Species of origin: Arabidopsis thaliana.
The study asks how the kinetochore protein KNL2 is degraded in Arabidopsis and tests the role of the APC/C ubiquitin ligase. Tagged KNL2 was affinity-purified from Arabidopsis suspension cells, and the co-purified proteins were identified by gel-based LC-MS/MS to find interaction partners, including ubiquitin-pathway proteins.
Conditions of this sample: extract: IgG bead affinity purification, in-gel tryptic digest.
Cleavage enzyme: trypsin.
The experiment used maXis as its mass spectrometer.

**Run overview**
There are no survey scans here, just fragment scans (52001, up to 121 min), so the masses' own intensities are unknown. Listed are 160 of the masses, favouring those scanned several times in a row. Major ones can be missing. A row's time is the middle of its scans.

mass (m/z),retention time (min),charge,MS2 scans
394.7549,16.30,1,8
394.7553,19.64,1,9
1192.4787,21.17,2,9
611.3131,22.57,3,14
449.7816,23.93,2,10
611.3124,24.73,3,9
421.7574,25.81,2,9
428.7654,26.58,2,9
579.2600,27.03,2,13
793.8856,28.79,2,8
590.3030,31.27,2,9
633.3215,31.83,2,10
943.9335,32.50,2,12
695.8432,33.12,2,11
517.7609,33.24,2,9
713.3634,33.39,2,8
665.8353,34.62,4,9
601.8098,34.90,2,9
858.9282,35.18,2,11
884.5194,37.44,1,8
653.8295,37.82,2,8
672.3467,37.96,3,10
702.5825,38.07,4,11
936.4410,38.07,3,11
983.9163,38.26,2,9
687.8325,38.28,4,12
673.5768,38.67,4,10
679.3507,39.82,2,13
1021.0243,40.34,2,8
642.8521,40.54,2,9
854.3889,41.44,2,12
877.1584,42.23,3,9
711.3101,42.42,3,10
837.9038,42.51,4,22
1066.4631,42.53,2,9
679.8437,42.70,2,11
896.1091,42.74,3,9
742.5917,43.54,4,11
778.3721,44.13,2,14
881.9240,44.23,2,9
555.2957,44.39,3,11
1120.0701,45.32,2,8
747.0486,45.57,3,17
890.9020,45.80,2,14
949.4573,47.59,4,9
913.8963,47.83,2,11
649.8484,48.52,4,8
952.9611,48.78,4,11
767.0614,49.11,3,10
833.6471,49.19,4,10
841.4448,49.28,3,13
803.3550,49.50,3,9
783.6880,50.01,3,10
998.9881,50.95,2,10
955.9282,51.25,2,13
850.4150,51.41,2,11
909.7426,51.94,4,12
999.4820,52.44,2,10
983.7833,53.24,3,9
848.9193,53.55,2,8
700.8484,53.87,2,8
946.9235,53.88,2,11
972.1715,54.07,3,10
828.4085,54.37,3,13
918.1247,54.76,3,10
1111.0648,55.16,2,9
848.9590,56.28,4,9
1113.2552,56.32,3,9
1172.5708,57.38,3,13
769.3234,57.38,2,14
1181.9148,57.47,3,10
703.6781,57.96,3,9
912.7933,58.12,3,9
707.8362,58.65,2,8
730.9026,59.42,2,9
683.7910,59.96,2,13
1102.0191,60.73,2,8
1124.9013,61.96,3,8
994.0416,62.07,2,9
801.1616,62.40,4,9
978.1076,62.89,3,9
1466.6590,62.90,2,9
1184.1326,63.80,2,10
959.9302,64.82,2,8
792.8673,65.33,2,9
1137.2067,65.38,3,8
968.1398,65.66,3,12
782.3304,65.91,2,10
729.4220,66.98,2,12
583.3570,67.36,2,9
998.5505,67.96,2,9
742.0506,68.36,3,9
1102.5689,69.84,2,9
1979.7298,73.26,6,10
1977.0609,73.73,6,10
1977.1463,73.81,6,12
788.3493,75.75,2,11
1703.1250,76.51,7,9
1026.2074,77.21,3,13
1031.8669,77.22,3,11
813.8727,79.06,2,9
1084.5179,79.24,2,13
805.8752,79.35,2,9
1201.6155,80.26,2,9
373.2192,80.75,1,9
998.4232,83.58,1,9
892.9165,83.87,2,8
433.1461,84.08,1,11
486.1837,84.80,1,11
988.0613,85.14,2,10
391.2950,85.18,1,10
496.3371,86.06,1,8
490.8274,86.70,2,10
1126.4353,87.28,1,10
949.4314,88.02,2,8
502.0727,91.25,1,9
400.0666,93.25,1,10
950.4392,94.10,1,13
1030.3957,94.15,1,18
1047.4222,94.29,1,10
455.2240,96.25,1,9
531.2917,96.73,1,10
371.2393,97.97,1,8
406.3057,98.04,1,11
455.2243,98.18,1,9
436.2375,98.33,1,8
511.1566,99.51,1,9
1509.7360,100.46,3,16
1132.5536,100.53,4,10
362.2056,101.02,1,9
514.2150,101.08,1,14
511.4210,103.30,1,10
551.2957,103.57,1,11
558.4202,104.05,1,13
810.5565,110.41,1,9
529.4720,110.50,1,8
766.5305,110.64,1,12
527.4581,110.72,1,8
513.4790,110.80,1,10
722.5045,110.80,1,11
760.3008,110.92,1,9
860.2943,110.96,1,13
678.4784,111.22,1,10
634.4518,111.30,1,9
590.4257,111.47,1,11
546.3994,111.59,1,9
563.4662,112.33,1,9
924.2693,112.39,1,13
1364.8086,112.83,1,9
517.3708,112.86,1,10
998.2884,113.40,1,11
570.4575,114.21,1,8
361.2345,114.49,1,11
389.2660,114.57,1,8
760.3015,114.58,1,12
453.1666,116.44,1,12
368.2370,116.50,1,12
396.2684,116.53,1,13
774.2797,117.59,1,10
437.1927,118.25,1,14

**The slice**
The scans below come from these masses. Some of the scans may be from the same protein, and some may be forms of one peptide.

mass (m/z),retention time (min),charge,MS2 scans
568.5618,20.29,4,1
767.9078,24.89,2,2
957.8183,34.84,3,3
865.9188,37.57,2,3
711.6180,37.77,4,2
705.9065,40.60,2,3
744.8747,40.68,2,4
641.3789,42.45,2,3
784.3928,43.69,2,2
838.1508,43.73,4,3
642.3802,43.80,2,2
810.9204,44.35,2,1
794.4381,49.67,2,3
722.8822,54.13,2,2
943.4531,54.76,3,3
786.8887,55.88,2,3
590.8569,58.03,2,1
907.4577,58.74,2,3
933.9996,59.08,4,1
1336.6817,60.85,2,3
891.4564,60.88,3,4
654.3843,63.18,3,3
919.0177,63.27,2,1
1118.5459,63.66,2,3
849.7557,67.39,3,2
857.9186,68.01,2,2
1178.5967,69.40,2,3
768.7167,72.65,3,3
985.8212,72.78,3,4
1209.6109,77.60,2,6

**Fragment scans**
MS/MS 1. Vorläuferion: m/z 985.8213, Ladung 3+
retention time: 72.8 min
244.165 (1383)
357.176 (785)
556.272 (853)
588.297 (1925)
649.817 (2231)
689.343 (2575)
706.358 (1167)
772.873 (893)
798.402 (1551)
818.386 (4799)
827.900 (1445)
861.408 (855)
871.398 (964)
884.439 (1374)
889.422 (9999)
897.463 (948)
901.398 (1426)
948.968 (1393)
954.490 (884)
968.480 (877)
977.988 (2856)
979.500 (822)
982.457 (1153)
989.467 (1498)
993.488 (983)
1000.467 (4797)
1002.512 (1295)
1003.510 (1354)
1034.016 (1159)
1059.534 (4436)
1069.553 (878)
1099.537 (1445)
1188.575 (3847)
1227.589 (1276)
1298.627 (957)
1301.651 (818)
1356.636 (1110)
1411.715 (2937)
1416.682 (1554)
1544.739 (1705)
Interpreted peaks: y(2) = 244.17, int. IQD = 357.18, y(5) = 588.30, y(6) = 689.34, y(14)++ = 772.87, y(7) = 818.39, y(8) = 889.42, b(10) = 901.40, b(11)-H2O = 982.46, b(11) = 1000.47, y(9) = 1002.51, y(9) isotope = 1003.51, y(10) = 1059.53, b(12) = 1099.54, y(11) = 1188.58, b(13) = 1227.59, b(14) = 1298.63, y(12) = 1301.65, b(15) = 1411.72, y(13) = 1416.68, y(14) = 1544.74
Possible sequences:
1. SEIGGSGNQAVVQAIQDLEGIAETTNEPK: almost certain
Protein: T1N15.25 (Q9LP61)

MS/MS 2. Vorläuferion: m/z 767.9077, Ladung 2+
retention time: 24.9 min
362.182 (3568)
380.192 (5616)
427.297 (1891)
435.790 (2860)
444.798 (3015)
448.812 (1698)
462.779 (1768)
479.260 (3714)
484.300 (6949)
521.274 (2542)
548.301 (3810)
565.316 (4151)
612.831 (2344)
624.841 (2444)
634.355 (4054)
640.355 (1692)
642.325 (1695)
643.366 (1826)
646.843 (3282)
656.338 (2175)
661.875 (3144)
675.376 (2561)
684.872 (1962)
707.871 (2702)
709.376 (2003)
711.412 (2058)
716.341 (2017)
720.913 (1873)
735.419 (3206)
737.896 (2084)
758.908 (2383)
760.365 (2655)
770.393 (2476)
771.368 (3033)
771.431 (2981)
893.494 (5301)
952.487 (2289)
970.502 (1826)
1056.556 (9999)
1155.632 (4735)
Interpreted peaks: b(3)-H2O = 362.18, b(3) = 380.19, b(4) = 479.26, y(5)-NH3 = 548.30, y(5) = 565.32, b(5) = 642.33, y(12)++ = 646.84, y(7) = 735.42, prec-H2O++ = 758.91, y(9) = 893.49, b(9)-H2O = 952.49, b(9) = 970.50, y(10) = 1056.56, y(11) = 1155.63
Possible sequences:
1. ELHVYGTAVPVHGR: highly likely
Protein: Elongator complex protein 3 (HAG3, Q93ZR1)

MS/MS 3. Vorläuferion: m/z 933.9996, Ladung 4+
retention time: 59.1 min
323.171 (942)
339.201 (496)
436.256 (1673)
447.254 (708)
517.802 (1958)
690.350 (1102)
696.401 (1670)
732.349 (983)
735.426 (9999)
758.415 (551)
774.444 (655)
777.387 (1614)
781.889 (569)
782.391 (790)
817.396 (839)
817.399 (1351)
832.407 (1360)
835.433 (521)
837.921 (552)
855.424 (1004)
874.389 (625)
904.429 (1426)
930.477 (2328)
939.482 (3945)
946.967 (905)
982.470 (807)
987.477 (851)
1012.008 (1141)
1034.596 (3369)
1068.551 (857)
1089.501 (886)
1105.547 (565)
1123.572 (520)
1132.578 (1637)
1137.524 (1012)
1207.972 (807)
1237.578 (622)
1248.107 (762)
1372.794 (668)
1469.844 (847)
Interpreted peaks: int. QPP = 323.17, int. IQP = 339.20, int. IQPP = 436.26, y(9)++ = 517.80, y(6) = 696.40, y(13)++ = 735.43, b(7) = 874.39, b(8) = 987.48, b(17)++ = 1012.01, y(9) = 1034.60, b(18)++ = 1068.55, b(19)-H2O++ = 1123.57, b(19)++ = 1132.58, y(12) = 1372.79, y(13) = 1469.84
Possible sequences:
1. LTWEQSELPVSRPEEIQIQPPQLPLQPQQPVK: highly likely
Protein: T1N15.25 (Q9LP61)

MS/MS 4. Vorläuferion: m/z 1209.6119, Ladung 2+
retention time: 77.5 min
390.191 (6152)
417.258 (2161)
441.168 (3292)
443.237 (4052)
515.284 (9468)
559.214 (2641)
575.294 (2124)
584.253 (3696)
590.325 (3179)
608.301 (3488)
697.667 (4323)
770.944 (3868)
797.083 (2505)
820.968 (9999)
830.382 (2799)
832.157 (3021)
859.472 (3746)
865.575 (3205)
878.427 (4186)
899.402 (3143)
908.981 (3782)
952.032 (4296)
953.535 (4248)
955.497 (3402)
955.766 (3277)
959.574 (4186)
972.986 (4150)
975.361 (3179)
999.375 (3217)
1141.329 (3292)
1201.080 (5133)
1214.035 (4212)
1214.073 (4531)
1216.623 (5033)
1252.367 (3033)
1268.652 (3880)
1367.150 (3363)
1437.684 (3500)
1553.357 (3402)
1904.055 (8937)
Interpreted peaks: -
Possible sequences: unknown

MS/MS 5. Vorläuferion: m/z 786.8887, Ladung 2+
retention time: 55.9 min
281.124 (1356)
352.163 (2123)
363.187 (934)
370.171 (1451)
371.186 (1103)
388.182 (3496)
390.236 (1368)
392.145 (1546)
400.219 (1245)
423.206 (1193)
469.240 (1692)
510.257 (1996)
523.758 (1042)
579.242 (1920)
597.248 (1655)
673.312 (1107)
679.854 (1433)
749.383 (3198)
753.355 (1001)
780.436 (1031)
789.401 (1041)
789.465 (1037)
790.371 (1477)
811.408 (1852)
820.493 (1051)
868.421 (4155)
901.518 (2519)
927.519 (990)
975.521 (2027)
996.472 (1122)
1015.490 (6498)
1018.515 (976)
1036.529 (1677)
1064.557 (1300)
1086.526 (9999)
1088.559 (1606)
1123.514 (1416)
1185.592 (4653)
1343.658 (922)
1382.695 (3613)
Interpreted peaks: y(3) = 363.19, b(5)-H2O = 370.17, b(5) = 388.18, b(6)-H2O = 469.24, y(4) = 510.26, y(7) = 811.41, y(8) = 868.42, y(9) = 1015.49, y(10) = 1086.53, y(11) = 1185.59, y(13) = 1343.66
Possible sequences:
1. ASASAVAFGMGLFSEK: almost certain
Protein: Multiple inositol polyphosphate phosphatase 1 (At1g09870, Q941B2)

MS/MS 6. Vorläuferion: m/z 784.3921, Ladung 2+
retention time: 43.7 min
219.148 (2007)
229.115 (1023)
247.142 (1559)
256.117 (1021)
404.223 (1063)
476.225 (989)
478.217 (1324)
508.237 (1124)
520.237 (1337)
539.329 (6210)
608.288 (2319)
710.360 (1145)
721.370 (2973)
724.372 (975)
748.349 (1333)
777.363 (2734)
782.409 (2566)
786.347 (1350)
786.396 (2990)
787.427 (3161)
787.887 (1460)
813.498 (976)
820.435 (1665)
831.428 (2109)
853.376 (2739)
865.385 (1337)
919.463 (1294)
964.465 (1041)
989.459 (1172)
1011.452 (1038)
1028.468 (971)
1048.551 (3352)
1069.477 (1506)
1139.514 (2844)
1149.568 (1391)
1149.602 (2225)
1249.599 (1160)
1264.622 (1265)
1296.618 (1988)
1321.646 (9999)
Interpreted peaks: a(2) = 219.15, b(2) = 247.14, b(5) = 520.24, y(6) = 608.29, y(7) = 721.37, b(7) = 748.35, y(8) = 820.44, y(10) = 1048.55, y(11) = 1149.60, y(12) = 1264.62, y(13) = 1321.65
Possible sequences:
1. FVGDTDLVLTASSDK: almost certain
Protein: Pre-mRNA-processing factor 19 homolog 1 (PRP19A, Q94BR4)

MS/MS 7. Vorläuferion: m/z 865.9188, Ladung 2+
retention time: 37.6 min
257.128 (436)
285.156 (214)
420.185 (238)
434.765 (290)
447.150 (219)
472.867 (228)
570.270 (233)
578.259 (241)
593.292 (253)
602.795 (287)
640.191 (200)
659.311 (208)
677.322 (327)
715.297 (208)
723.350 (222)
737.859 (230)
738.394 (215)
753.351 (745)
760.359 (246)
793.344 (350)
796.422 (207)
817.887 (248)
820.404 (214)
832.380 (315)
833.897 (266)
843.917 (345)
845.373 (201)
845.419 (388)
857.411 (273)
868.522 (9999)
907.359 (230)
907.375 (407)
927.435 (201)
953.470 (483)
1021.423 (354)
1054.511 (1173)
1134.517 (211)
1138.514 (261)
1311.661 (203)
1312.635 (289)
Interpreted peaks: b(3) = 257.13, b(4) = 420.19, b(6) = 578.26, b(7)-H2O = 659.31, b(7) = 677.32, y(13)++ = 737.86, y(6) = 753.35, b(8)-H2O = 760.36, prec-NH3++ = 857.41, y(8) = 953.47, y(9) = 1054.51, y(12) = 1311.66
Possible sequences:
1. AGQYGTVTSLYTEANR: highly likely
Protein: DEAD-box ATP-dependent RNA helicase 22 (RH22, Q944S1)

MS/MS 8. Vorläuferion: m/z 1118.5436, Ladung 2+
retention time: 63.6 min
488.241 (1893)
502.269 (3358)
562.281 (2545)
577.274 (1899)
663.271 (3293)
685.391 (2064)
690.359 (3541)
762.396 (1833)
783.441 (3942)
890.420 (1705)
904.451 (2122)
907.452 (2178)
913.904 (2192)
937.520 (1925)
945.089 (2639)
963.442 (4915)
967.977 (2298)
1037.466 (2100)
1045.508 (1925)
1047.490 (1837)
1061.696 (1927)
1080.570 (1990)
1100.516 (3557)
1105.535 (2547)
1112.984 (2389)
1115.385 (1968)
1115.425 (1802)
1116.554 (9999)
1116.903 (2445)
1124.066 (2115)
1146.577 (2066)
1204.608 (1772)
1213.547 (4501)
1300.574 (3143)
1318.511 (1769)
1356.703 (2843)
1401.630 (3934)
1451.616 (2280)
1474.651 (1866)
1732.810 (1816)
Interpreted peaks: y(5) = 562.28, b(10) = 1080.57, y(11) = 1213.55, y(12) = 1300.57, y(13) = 1401.63, y(16) = 1732.81
Possible sequences:
1. YNLLFALTSGGPYNYEGTQK: highly likely
Protein: Nicalin (At3g44330, A0A654FDL4)

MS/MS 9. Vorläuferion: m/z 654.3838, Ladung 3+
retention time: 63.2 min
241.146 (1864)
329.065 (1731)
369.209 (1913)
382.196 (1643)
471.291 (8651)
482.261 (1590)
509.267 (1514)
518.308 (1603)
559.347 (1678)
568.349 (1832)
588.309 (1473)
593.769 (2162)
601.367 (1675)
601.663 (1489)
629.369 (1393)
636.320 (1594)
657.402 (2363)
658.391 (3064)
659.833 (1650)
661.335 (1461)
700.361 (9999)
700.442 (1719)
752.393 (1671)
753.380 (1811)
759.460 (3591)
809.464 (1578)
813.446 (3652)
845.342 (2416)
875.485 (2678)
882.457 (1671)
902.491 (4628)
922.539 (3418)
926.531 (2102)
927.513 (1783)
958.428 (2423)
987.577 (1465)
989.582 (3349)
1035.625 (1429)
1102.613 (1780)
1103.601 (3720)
Interpreted peaks: y(5) = 471.29, b(7) = 568.35, y(8) = 700.36, b(10) = 809.46, y(9) = 813.45, b(11) = 922.54, y(10) = 926.53, b(12) = 1035.63
Possible sequences:
1. VLGGGLAPGSLILIGGDPGIGK: highly likely
Protein: DNA repair protein RadA-like protein (ATRADA, F4K8X8)

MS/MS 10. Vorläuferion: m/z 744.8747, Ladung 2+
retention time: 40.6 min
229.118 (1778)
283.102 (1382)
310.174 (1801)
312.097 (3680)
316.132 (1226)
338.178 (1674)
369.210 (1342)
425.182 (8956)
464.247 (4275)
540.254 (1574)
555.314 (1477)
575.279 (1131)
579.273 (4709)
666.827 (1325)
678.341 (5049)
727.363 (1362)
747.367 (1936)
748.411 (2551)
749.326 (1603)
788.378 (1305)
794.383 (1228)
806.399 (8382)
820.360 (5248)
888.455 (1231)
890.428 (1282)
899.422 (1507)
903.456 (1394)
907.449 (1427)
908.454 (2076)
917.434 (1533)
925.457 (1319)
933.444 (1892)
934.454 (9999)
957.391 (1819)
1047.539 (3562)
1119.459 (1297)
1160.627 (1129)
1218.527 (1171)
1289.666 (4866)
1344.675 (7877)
Interpreted peaks: b(2) = 229.12, b(3)-H2O = 310.17, b(5) = 555.31, y(6) = 749.33, y(7) = 820.36, y(8) = 933.44, y(8) isotope = 934.45
Possible sequences:
1. EVVNLIAC(cam)EGVER picked at isotope +1: about even
Protein: Scarecrow-like protein 5 (SCL5, Q8H125), if the peptide is right

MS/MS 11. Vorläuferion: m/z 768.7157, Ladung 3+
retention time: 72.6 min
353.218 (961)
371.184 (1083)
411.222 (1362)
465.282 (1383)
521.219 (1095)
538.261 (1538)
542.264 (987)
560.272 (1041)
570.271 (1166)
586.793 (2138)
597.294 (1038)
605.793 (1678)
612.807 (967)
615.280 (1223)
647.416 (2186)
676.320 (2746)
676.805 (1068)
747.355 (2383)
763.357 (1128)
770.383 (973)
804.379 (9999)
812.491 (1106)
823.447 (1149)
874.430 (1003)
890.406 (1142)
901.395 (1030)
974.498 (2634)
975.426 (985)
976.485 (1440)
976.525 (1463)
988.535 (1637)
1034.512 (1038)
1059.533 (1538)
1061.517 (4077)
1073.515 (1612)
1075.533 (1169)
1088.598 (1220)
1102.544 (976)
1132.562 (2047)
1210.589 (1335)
Interpreted peaks: b(4)-H2O = 411.22, b(5)-H2O = 542.26, b(5) = 560.27, y(6) = 676.32, y(7) = 747.36, y(8) = 804.38, y(10) = 974.50, y(11) = 1061.52, b(10) = 1073.52, y(12) = 1132.56
Possible sequences:
1. LDLSMLEAEAVASGLGAEDLGSR: highly likely
Protein: SART-1 family protein DOT2 (DOT2, Q9LFE0)

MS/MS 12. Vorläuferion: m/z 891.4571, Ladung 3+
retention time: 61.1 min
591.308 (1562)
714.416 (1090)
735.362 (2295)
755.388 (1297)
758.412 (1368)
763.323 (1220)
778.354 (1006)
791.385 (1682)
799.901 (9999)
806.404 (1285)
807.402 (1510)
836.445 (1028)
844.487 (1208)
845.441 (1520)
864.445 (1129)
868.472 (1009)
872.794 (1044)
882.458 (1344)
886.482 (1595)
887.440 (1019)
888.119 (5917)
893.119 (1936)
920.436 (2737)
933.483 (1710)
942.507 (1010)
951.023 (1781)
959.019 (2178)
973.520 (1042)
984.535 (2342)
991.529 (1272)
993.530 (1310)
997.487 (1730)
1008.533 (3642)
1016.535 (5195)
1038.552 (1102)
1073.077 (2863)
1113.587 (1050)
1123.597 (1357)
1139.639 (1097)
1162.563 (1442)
Interpreted peaks: y(5) = 591.31, y(7) = 735.36, b(8)-H2O = 755.39, y(15)-NH3++ = 791.39, y(15)++ = 799.90, y(8) = 806.40, b(9)-H2O = 868.47, b(9) = 886.48, y(9) = 920.44, b(10) = 973.52, y(11) = 1162.56
Possible sequences:
1. VTAATLSELSTPPELLENAGSLSDTR: about even
2. VTAATISELSTPPELLENAGSLSDTR: about even
The sequence fits with Ile and with Leu.
Protein: Nicalin (At3g44330, A0A654FDL4)

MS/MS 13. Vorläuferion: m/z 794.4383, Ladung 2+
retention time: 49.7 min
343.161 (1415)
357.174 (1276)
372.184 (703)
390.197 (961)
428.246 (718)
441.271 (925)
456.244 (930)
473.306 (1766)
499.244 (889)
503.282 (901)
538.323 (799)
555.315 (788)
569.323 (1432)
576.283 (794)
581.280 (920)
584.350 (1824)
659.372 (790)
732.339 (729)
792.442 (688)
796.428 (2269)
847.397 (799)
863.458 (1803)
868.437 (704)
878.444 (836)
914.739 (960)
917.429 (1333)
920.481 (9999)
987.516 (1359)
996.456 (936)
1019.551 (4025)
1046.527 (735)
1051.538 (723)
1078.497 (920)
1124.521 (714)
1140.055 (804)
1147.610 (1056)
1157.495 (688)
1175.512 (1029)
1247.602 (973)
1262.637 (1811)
Interpreted peaks: int. DQV = 343.16, int. LDQ = 357.17, b(4) = 441.27, int. LDQV = 456.24, y(5) = 473.31, b(5) = 569.32, y(7) = 659.37, y(9) = 863.46, y(10) = 920.48, y(11) = 1019.55, y(12) = 1147.61, y(13) = 1262.64
Possible sequences:
1. VILDQVGGFADGVAVK: highly likely
Protein: Threonine dehydratase biosynthetic, chloroplastic (OMR1, Q9ZSS6)

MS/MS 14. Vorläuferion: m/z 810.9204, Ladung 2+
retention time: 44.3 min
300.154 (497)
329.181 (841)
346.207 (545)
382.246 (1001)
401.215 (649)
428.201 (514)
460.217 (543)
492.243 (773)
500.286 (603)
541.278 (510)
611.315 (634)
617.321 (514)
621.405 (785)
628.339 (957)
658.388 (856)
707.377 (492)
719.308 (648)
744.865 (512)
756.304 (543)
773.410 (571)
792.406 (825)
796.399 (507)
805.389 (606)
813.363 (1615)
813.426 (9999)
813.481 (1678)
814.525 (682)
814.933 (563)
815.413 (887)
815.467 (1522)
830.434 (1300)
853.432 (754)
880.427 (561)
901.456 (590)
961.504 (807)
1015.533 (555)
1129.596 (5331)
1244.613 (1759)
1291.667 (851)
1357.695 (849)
Interpreted peaks: b(3) = 329.18, y(3) = 401.22, int. QYPA = 460.22, b(4) = 492.24, y(4) = 500.29, y(6)-NH3 = 611.32, y(6) = 628.34, b(8) = 880.43, y(9) = 961.50, y(10)-NH3 = 1015.53, y(11) = 1129.60
Possible sequences:
1. SLQYPAGYLGAVPER: almost certain
Protein: Threonine dehydratase biosynthetic, chloroplastic (OMR1, Q9ZSS6)

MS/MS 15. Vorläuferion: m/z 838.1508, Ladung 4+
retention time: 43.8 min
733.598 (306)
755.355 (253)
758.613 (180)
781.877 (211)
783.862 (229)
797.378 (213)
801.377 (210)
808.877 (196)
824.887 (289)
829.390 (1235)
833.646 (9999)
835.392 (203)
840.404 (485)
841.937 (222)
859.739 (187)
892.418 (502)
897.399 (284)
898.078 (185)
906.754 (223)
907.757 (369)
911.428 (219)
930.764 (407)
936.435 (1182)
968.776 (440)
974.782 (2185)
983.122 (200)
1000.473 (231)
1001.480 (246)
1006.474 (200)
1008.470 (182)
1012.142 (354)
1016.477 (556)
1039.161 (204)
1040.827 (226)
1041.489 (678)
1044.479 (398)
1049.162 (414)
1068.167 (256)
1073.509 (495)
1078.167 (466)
Interpreted peaks: -
Possible sequences: unassigned

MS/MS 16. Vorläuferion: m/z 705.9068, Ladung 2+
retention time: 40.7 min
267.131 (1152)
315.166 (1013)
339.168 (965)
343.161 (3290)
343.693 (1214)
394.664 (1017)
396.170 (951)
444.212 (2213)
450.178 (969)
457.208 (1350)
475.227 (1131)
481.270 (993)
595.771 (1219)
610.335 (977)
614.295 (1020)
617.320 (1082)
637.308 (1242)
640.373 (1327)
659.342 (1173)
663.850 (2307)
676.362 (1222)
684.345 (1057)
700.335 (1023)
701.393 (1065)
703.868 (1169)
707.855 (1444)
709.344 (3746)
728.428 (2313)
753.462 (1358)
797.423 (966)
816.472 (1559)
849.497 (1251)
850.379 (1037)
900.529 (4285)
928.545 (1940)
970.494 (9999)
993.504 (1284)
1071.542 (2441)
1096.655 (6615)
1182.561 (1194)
Interpreted peaks: b(3) = 315.17, y(6) = 640.37, y(7) = 753.46, y(8) = 900.53, y(10) = 1096.66
Possible sequences:
1. SNIPVFLVGHVTK: highly likely
Protein: DNA repair protein RadA-like protein (ATRADA, F4K8X8)

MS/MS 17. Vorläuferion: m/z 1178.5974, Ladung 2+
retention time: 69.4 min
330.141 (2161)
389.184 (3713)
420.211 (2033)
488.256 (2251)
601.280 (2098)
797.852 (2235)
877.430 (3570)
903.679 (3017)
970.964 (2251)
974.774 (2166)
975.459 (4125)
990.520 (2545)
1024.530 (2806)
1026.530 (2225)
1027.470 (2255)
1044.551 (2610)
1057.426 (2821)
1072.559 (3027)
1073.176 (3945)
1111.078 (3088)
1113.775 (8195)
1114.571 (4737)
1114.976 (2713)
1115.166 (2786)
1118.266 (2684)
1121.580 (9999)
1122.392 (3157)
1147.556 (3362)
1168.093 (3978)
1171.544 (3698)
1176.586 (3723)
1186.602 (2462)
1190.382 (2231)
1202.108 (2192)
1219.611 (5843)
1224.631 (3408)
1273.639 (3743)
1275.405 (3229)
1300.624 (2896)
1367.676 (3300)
Interpreted peaks: b(5) = 601.28, b(7) = 877.43, b(8) = 990.52, y(10)-H2O = 1114.57, y(11) = 1219.61, b(10) = 1224.63
Possible sequences:
1. IQTEELYLFSSSDLQDILNK: highly likely
Protein: DNA repair protein RadA-like protein (ATRADA, F4K8X8)

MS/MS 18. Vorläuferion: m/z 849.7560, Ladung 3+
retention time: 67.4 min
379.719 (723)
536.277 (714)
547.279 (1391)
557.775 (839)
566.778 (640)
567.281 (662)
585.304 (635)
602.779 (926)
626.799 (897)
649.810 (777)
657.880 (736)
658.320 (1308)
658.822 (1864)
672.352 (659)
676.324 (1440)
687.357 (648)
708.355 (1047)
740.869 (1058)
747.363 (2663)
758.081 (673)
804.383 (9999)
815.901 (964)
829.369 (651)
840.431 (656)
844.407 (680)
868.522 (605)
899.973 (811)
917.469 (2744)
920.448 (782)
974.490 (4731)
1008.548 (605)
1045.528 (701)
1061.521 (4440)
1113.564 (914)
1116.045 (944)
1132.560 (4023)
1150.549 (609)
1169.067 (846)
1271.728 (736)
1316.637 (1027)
Against scan 11, this peptide measures about 243.12 Da heavier. The peaks in common include that scan's y(6), y(7), y(8), y(10), y(11) and y(12). Shifted by that mass: scan 11's b(10) to 1316.64 (b(12) here).
Interpreted peaks: y(5) = 547.28, y(12)-H2O++ = 557.78, y(12)++ = 566.78, y(12)++ isotope = 567.28, b(12)-H2O++ = 649.81, y(6)-H2O = 658.32, b(12)++ = 658.82, b(6) = 672.35, y(6) = 676.32, b(13)++ = 708.36, y(7) = 747.36, y(8) = 804.38, b(16)++ = 815.90, y(9) = 917.47, y(10) = 974.49, b(9) = 1045.53, y(11) = 1061.52, y(12) = 1132.56, b(12) = 1316.64
Possible sequences:
1. DKLDLSMLEAEAVASGLGAEDLGSR: highly likely
Protein: SART-1 family protein DOT2 (DOT2, Q9LFE0)

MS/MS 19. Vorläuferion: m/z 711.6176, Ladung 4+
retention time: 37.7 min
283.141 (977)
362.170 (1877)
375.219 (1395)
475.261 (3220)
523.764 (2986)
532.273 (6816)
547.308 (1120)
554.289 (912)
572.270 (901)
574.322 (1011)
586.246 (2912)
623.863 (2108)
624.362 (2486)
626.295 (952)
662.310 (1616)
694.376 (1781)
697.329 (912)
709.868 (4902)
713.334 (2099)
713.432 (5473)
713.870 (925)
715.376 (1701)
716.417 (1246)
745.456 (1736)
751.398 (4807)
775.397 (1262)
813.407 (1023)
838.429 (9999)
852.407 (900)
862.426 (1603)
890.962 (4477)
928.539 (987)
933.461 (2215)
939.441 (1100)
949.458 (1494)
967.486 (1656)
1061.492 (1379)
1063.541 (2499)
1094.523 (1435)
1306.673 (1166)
Interpreted peaks: int. PGQ = 283.14, b(3) = 362.17, y(3) = 375.22, y(10)-NH3++ = 523.76, y(10)++ = 532.27, y(5) = 547.31, b(5) = 574.32, int. PGQTSD = 586.25, y(6) = 694.38, y(7) = 751.40, y(8) = 838.43, b(17)++ = 890.96, y(9)-NH3 = 949.46, y(10) = 1063.54
Possible sequences:
1. TPYLVLSGHVKPGQTSDPQSGFATVEK: highly likely
Protein: SART-1 family protein DOT2 (DOT2, Q9LFE0)

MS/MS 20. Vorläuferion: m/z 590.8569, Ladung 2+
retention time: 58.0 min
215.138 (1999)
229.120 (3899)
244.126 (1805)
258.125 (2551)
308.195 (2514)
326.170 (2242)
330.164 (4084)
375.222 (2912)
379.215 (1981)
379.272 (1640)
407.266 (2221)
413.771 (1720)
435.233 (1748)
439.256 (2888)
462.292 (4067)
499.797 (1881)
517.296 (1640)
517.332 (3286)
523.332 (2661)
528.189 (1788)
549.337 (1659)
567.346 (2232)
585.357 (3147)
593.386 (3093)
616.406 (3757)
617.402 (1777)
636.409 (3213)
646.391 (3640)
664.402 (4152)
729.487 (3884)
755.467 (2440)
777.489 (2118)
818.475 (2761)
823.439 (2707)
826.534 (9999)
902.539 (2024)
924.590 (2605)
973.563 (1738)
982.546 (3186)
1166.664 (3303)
Interpreted peaks: int. VGS = 244.13, b(2) = 258.13, int. PPL = 308.20, int. PPLV = 407.27, y(8)++ = 413.77, y(9)++ = 462.29, y(5) = 517.33, int. PLVGSL = 567.35, y(6) = 616.41, y(7) = 729.49, y(8) = 826.53
Possible sequences:
1. AWPPLVGSLIK: almost certain
Protein: Sterol 14-demethylase (CYP51G1, Q9SAA9)

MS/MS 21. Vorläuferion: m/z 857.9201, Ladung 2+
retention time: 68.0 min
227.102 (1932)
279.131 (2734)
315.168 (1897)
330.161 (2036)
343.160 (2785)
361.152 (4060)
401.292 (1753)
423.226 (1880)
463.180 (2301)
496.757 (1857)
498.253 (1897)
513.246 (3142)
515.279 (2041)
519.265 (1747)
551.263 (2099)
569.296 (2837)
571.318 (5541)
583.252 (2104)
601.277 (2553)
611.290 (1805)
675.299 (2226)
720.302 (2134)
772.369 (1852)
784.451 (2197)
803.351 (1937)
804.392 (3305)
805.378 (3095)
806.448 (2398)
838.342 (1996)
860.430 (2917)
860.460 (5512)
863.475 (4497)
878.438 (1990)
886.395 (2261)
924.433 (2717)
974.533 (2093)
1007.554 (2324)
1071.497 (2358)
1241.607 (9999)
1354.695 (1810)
Interpreted peaks: b(3) = 361.15, y(3) = 423.23, b(5)-H2O = 513.25, y(8) = 924.43, y(9) = 1071.50, y(11) = 1241.61, y(12) = 1354.70
Possible sequences:
1. SC(cam)LLGLFLDGSEFEK: more likely than not
Protein: Multiple inositol polyphosphate phosphatase 1 (At1g09870, Q941B2), if the peptide is right

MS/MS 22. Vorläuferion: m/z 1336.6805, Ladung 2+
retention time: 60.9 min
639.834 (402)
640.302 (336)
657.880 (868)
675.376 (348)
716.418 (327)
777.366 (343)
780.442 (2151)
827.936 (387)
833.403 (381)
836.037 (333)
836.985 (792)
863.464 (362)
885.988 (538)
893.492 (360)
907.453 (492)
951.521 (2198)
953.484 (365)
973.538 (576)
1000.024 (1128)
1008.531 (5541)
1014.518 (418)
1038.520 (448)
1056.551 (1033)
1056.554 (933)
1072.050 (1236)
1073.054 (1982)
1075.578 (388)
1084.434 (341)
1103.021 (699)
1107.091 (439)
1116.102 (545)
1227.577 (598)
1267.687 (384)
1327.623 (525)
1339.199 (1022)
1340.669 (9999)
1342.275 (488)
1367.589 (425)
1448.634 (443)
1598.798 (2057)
Interpreted peaks: b(10) = 973.54, b(11)-H2O = 1056.55, y(15) = 1598.80
Possible sequences:
1. VTAATLSELSTPPELLENAGSLSDTR: less likely
2. VTAATISELSTPPELLENAGSLSDTR: less likely
The sequence fits with Ile and with Leu.
Protein: Nicalin (At3g44330, A0A654FDL4), if the peptide is right

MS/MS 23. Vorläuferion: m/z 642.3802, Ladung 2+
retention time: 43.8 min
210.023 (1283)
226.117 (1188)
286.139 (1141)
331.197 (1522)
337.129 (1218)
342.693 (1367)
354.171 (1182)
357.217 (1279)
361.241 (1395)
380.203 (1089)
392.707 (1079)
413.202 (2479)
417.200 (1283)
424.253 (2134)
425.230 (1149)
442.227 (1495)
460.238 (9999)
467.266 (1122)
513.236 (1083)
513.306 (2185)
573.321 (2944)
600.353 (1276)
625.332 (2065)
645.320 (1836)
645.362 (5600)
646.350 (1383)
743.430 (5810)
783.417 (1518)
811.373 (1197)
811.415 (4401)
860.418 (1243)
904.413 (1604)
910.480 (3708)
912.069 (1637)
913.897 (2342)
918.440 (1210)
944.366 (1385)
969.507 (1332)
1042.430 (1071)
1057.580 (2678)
Interpreted peaks: b(4)-H2O = 424.25, y(4)-H2O = 442.23, y(4) = 460.24, y(5) = 573.32, y(7) = 743.43, y(10) = 1057.58
Possible sequences:
1. LLNTVGILPTDK: highly likely
Protein: AAA-type ATPase family protein / ankyrin repeat family protein (At3g24530, Q9C5C7)

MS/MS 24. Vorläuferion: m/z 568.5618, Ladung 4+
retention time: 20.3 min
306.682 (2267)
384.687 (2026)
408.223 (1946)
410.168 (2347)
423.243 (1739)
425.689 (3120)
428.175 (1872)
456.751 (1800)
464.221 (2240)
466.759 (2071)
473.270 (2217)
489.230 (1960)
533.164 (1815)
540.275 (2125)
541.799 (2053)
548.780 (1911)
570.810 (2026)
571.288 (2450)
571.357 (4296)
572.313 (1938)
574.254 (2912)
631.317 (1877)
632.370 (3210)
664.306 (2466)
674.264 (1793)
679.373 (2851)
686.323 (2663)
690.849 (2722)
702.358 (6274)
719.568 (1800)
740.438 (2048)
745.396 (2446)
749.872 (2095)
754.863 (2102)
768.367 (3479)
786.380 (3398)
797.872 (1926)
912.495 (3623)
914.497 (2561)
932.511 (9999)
Interpreted peaks: y(8)++ = 423.24, y(9)++ = 466.76, b(5) = 489.23, b(11)++ = 541.80, y(5) = 632.37, y(14)++ = 679.37, b(9) = 914.50, y(9) = 932.51
Possible sequences:
1. KDGTSPTVKPAASVSGGVETVKR: highly likely
Protein: T1N15.25 (Q9LP61)

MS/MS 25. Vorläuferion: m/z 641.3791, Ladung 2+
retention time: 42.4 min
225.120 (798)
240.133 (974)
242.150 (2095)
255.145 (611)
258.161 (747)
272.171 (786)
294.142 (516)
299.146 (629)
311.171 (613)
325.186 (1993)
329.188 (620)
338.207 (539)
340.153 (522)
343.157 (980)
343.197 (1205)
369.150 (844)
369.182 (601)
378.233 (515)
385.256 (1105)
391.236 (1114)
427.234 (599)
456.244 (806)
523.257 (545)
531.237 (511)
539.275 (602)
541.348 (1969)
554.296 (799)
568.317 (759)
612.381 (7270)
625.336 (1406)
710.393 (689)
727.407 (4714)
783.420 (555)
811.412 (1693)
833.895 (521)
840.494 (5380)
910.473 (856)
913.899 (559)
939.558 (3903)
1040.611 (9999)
Interpreted peaks: b(2)-NH3 = 225.12, b(2) = 242.15, y(2)-NH3 = 255.15, y(2) = 272.17, b(3)-H2O = 325.19, b(3) = 343.20, y(3) = 385.26, y(5) = 541.35, y(6) = 612.38, y(7)-NH3 = 710.39, y(7) = 727.41, y(8) = 840.49, y(9) = 939.56, y(10) = 1040.61
Possible sequences:
1. IQTVIDAGVIPR: almost certain
Protein: Importin subunit alpha-6 (IMPA6, Q9FWY7)

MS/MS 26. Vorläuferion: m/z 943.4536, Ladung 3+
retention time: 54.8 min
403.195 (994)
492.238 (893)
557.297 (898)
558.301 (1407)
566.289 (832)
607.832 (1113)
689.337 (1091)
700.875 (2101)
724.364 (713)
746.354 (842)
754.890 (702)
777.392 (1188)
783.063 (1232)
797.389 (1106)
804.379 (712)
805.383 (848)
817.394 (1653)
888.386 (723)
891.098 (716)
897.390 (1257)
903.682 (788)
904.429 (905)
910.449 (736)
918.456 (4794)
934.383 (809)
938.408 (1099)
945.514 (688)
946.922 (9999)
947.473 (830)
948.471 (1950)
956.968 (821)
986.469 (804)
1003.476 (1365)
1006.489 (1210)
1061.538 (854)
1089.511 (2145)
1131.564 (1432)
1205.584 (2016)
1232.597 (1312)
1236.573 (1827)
Interpreted peaks: y(6) = 689.34, y(8) = 817.39, y(9) = 904.43, b(18)++ = 1006.49, y(11) = 1089.51, y(22)++ = 1205.58, b(11) = 1232.60, y(12) = 1236.57
Possible sequences:
1. TGPYGQIFRPDNFVFGQSGAGNNWAK: highly likely
Protein: Tubulin beta-6 chain (TUBB6, P29514)

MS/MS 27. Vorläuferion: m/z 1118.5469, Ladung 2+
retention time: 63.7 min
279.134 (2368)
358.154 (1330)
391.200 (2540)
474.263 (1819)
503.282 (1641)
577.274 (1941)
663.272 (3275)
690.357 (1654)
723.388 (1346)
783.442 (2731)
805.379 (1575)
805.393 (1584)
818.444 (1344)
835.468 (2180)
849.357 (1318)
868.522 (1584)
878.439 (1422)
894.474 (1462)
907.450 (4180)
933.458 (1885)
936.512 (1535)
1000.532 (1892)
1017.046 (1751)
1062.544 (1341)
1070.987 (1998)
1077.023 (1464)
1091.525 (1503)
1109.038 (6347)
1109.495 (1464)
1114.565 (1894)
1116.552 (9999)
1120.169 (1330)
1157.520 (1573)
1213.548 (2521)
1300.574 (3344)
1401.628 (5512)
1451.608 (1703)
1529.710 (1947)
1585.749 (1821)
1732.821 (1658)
The same precursor as scan 8 and at about the same time. Shared peaks include that scan's y(11), y(12), y(13) and y(16).
Interpreted peaks: b(3) = 391.20, b(7)-NH3 = 818.44, b(7) = 835.47, b(8) = 936.51, b(10)-H2O = 1062.54, y(11) = 1213.55, y(12) = 1300.57, y(13) = 1401.63, y(15) = 1585.75, y(16) = 1732.82
Possible sequences:
1. YNLLFALTSGGPYNYEGTQK: highly likely
Protein: Nicalin (At3g44330, A0A654FDL4)

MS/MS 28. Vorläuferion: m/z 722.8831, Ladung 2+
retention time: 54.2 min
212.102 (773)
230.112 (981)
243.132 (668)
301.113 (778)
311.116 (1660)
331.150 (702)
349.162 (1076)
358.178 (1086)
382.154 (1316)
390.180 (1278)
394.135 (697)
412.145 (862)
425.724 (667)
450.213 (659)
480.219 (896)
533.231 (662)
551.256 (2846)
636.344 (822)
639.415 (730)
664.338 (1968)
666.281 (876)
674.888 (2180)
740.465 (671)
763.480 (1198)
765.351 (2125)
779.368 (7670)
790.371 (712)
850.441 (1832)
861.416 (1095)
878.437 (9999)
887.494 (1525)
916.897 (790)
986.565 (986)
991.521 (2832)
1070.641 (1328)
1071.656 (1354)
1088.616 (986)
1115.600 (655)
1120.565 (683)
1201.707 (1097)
Interpreted peaks: y(9) = 887.49, y(10) = 986.57, y(11) = 1115.60
Possible sequences:
1. DTLEVDAALIATGR: about even
Protein: Dihydrolipoyl dehydrogenase 1, chloroplastic (LPD1, A8MS68) (or a close relative), if the peptide is right

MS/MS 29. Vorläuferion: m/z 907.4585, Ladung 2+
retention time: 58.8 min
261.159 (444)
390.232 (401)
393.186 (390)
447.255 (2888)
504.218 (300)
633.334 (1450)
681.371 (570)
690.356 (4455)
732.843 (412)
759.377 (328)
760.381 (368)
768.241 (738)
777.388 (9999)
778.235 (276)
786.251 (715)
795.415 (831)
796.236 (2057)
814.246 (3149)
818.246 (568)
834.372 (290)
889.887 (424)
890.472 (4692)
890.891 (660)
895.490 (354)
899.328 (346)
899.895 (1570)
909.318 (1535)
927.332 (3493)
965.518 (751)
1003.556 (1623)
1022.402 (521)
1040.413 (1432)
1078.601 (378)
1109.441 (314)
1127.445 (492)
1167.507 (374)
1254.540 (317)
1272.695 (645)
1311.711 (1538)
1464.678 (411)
Interpreted peaks: b(2) = 261.16, y(5) = 681.37, y(14)++ = 777.39, y(6) = 795.42, y(8) = 965.52, y(9) = 1078.60
Possible sequences:
1. IFADDSSLAVNPFYVR: highly likely
Protein: Nicalin (At3g44330, A0A654FDL4)

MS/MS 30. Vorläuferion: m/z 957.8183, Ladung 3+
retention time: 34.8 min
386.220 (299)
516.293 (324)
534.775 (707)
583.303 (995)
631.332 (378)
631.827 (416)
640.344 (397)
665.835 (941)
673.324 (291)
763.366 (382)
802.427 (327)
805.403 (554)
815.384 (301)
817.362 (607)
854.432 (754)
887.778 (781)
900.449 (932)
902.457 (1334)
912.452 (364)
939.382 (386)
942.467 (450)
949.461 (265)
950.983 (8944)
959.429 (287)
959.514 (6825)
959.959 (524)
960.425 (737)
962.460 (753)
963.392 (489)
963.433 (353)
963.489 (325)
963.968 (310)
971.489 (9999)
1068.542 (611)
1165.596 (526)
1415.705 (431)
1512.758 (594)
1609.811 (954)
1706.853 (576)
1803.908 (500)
Interpreted peaks: b(12)++ = 534.78, b(13)++ = 583.30, b(14)++ = 631.83, y(16)++ = 805.40, b(10) = 900.45, y(18)++ = 902.46, y(19)-NH3++ = 942.47, y(19)++ = 950.98, b(11) = 971.49, b(12) = 1068.54, b(13) = 1165.60, y(14) = 1415.71, y(15) = 1512.76, y(16) = 1609.81, y(17) = 1706.85, y(18) = 1803.91
Possible sequences:
1. RVDAGGASSVAPPPPPPTNVESGGEEVAVK: about even
Protein: T1N15.25 (Q9LP61), if the peptide is right

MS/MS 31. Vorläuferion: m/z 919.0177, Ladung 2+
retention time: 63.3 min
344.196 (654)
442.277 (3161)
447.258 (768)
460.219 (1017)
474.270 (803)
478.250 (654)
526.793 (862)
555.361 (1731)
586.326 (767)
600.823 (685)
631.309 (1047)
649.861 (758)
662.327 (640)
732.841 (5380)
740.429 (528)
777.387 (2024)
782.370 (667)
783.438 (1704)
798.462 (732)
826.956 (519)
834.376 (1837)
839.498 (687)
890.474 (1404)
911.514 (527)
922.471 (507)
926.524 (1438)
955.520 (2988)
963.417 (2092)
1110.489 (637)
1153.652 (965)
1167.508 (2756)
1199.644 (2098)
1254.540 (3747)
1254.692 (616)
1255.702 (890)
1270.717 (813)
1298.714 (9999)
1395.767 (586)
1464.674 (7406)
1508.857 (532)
Interpreted peaks: y(4) = 442.28, y(5) = 555.36, y(14)++ = 783.44, y(7) = 798.46, y(15)++ = 826.96, b(9) = 911.51, y(8) = 926.52, y(10) = 1153.65, y(11) = 1254.69, y(11) isotope = 1255.70, b(13) = 1395.77
Possible sequences:
1. IASPTITNIQGWLPGLR: almost certain
Protein: Nicalin (At3g44330, A0A654FDL4)

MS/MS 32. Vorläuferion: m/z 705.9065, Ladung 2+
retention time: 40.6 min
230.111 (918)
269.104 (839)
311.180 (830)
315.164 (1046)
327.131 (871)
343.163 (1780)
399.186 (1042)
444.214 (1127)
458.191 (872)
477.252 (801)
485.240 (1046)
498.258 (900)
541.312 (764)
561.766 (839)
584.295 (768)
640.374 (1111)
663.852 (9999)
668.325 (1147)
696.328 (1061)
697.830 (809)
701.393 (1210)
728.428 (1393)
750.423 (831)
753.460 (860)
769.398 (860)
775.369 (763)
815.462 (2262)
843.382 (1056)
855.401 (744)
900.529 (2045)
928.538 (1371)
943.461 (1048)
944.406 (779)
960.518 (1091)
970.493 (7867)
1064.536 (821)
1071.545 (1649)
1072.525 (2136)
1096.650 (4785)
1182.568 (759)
Same precursor as scan 16 and at about the same time. Recurring here: scan 16's b(3), y(6), y(7), y(8) and y(10).
Interpreted peaks: b(3) = 315.16, y(5) = 541.31, y(6) = 640.37, y(7) = 753.46, y(8) = 900.53, y(10) = 1096.65
Possible sequences:
1. SNIPVFLVGHVTK: highly likely
Protein: DNA repair protein RadA-like protein (ATRADA, F4K8X8)

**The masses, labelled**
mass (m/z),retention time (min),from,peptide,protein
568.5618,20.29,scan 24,KDGTSPTVKPAASVSGGVETVKR,T1N15.25 (Q9LP61)
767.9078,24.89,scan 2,ELHVYGTAVPVHGR,HAG3
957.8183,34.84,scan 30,RVDAGGASSVAPPPPPPTNVESGGEEVAVK (uncertain),"T1N15.25 (Q9LP61), if the peptide is right"
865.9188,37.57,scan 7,AGQYGTVTSLYTEANR,RH22
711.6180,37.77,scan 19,TPYLVLSGHVKPGQTSDPQSGFATVEK,DOT2
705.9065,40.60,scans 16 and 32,SNIPVFLVGHVTK,ATRADA
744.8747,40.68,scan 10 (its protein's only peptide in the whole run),EVVNLIAC(cam)EGVER picked at isotope +1 (uncertain),"SCL5, if the peptide is right (rests on one peptide)"
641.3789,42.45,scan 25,IQTVIDAGVIPR,IMPA6
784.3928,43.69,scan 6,FVGDTDLVLTASSDK,PRP19A
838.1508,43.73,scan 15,unknown,-
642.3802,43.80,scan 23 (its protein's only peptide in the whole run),LLNTVGILPTDK,AAA-type ATPase family protein / ankyrin repeat family protein (Q9C5C7) (rests on one peptide)
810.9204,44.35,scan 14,SLQYPAGYLGAVPER,OMR1
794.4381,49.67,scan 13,VILDQVGGFADGVAVK,OMR1
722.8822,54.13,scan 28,DTLEVDAALIATGR (uncertain),"LPD1 (or a close relative), if the peptide is right"
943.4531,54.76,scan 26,TGPYGQIFRPDNFVFGQSGAGNNWAK,TUBB6
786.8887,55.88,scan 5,ASASAVAFGMGLFSEK,Multiple inositol polyphosphate phosphatase 1 (Q941B2)
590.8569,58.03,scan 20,AWPPLVGSLIK,CYP51G1
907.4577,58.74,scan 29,IFADDSSLAVNPFYVR,Nicalin (A0A654FDL4)
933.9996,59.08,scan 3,LTWEQSELPVSRPEEIQIQPPQLPLQPQQPVK,T1N15.25 (Q9LP61)
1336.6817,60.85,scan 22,VTAATLSELSTPPELLENAGSLSDTR (only a guess),"Nicalin (A0A654FDL4), if the peptide is right"
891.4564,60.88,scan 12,VTAATLSELSTPPELLENAGSLSDTR (I or L uncertain),Nicalin (A0A654FDL4)
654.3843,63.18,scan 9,VLGGGLAPGSLILIGGDPGIGK,ATRADA
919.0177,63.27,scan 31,IASPTITNIQGWLPGLR,Nicalin (A0A654FDL4)
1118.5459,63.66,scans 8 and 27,YNLLFALTSGGPYNYEGTQK,Nicalin (A0A654FDL4)
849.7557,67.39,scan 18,DKLDLSMLEAEAVASGLGAEDLGSR,DOT2
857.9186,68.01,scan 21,SC(cam)LLGLFLDGSEFEK (uncertain),"Multiple inositol polyphosphate phosphatase 1 (Q941B2), if the peptide is right"
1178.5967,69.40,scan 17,IQTEELYLFSSSDLQDILNK,ATRADA
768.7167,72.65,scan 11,LDLSMLEAEAVASGLGAEDLGSR,DOT2
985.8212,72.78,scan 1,SEIGGSGNQAVVQAIQDLEGIAETTNEPK,T1N15.25 (Q9LP61)
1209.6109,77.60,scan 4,unknown,-

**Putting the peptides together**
- Scans 1, 3 and 24: 3 peptides of T1N15.25 (Q9LP61). These scans cover residues 325-356, 364-386 and 531-559 of its 594 residues. Scan 30 may belong here too.
- Scans 8, 12, 27, 29 and 31: 4 peptides of Nicalin (At3g44330, A0A654FDL4). These scans cover residues 199-215, 275-294, 380-405 and 438-453 of its 565 residues. Scan 22 may belong here too.
- Scans 9, 16, 17 and 32: 3 peptides of DNA repair protein RadA-like protein (ATRADA, F4K8X8). These scans cover residues 244-265, 309-328 and 374-386 of its 627 residues.
- Scans 11, 18 and 19: 3 peptides of SART-1 family protein DOT2 (DOT2, Q9LFE0). These scans cover residues 405-429 and 755-781 of its 820 residues.
- Scans 13 and 14: 2 peptides of Threonine dehydratase biosynthetic, chloroplastic (OMR1, Q9ZSS6). These scans cover residues 66-80 and 310-325 of its 592 residues.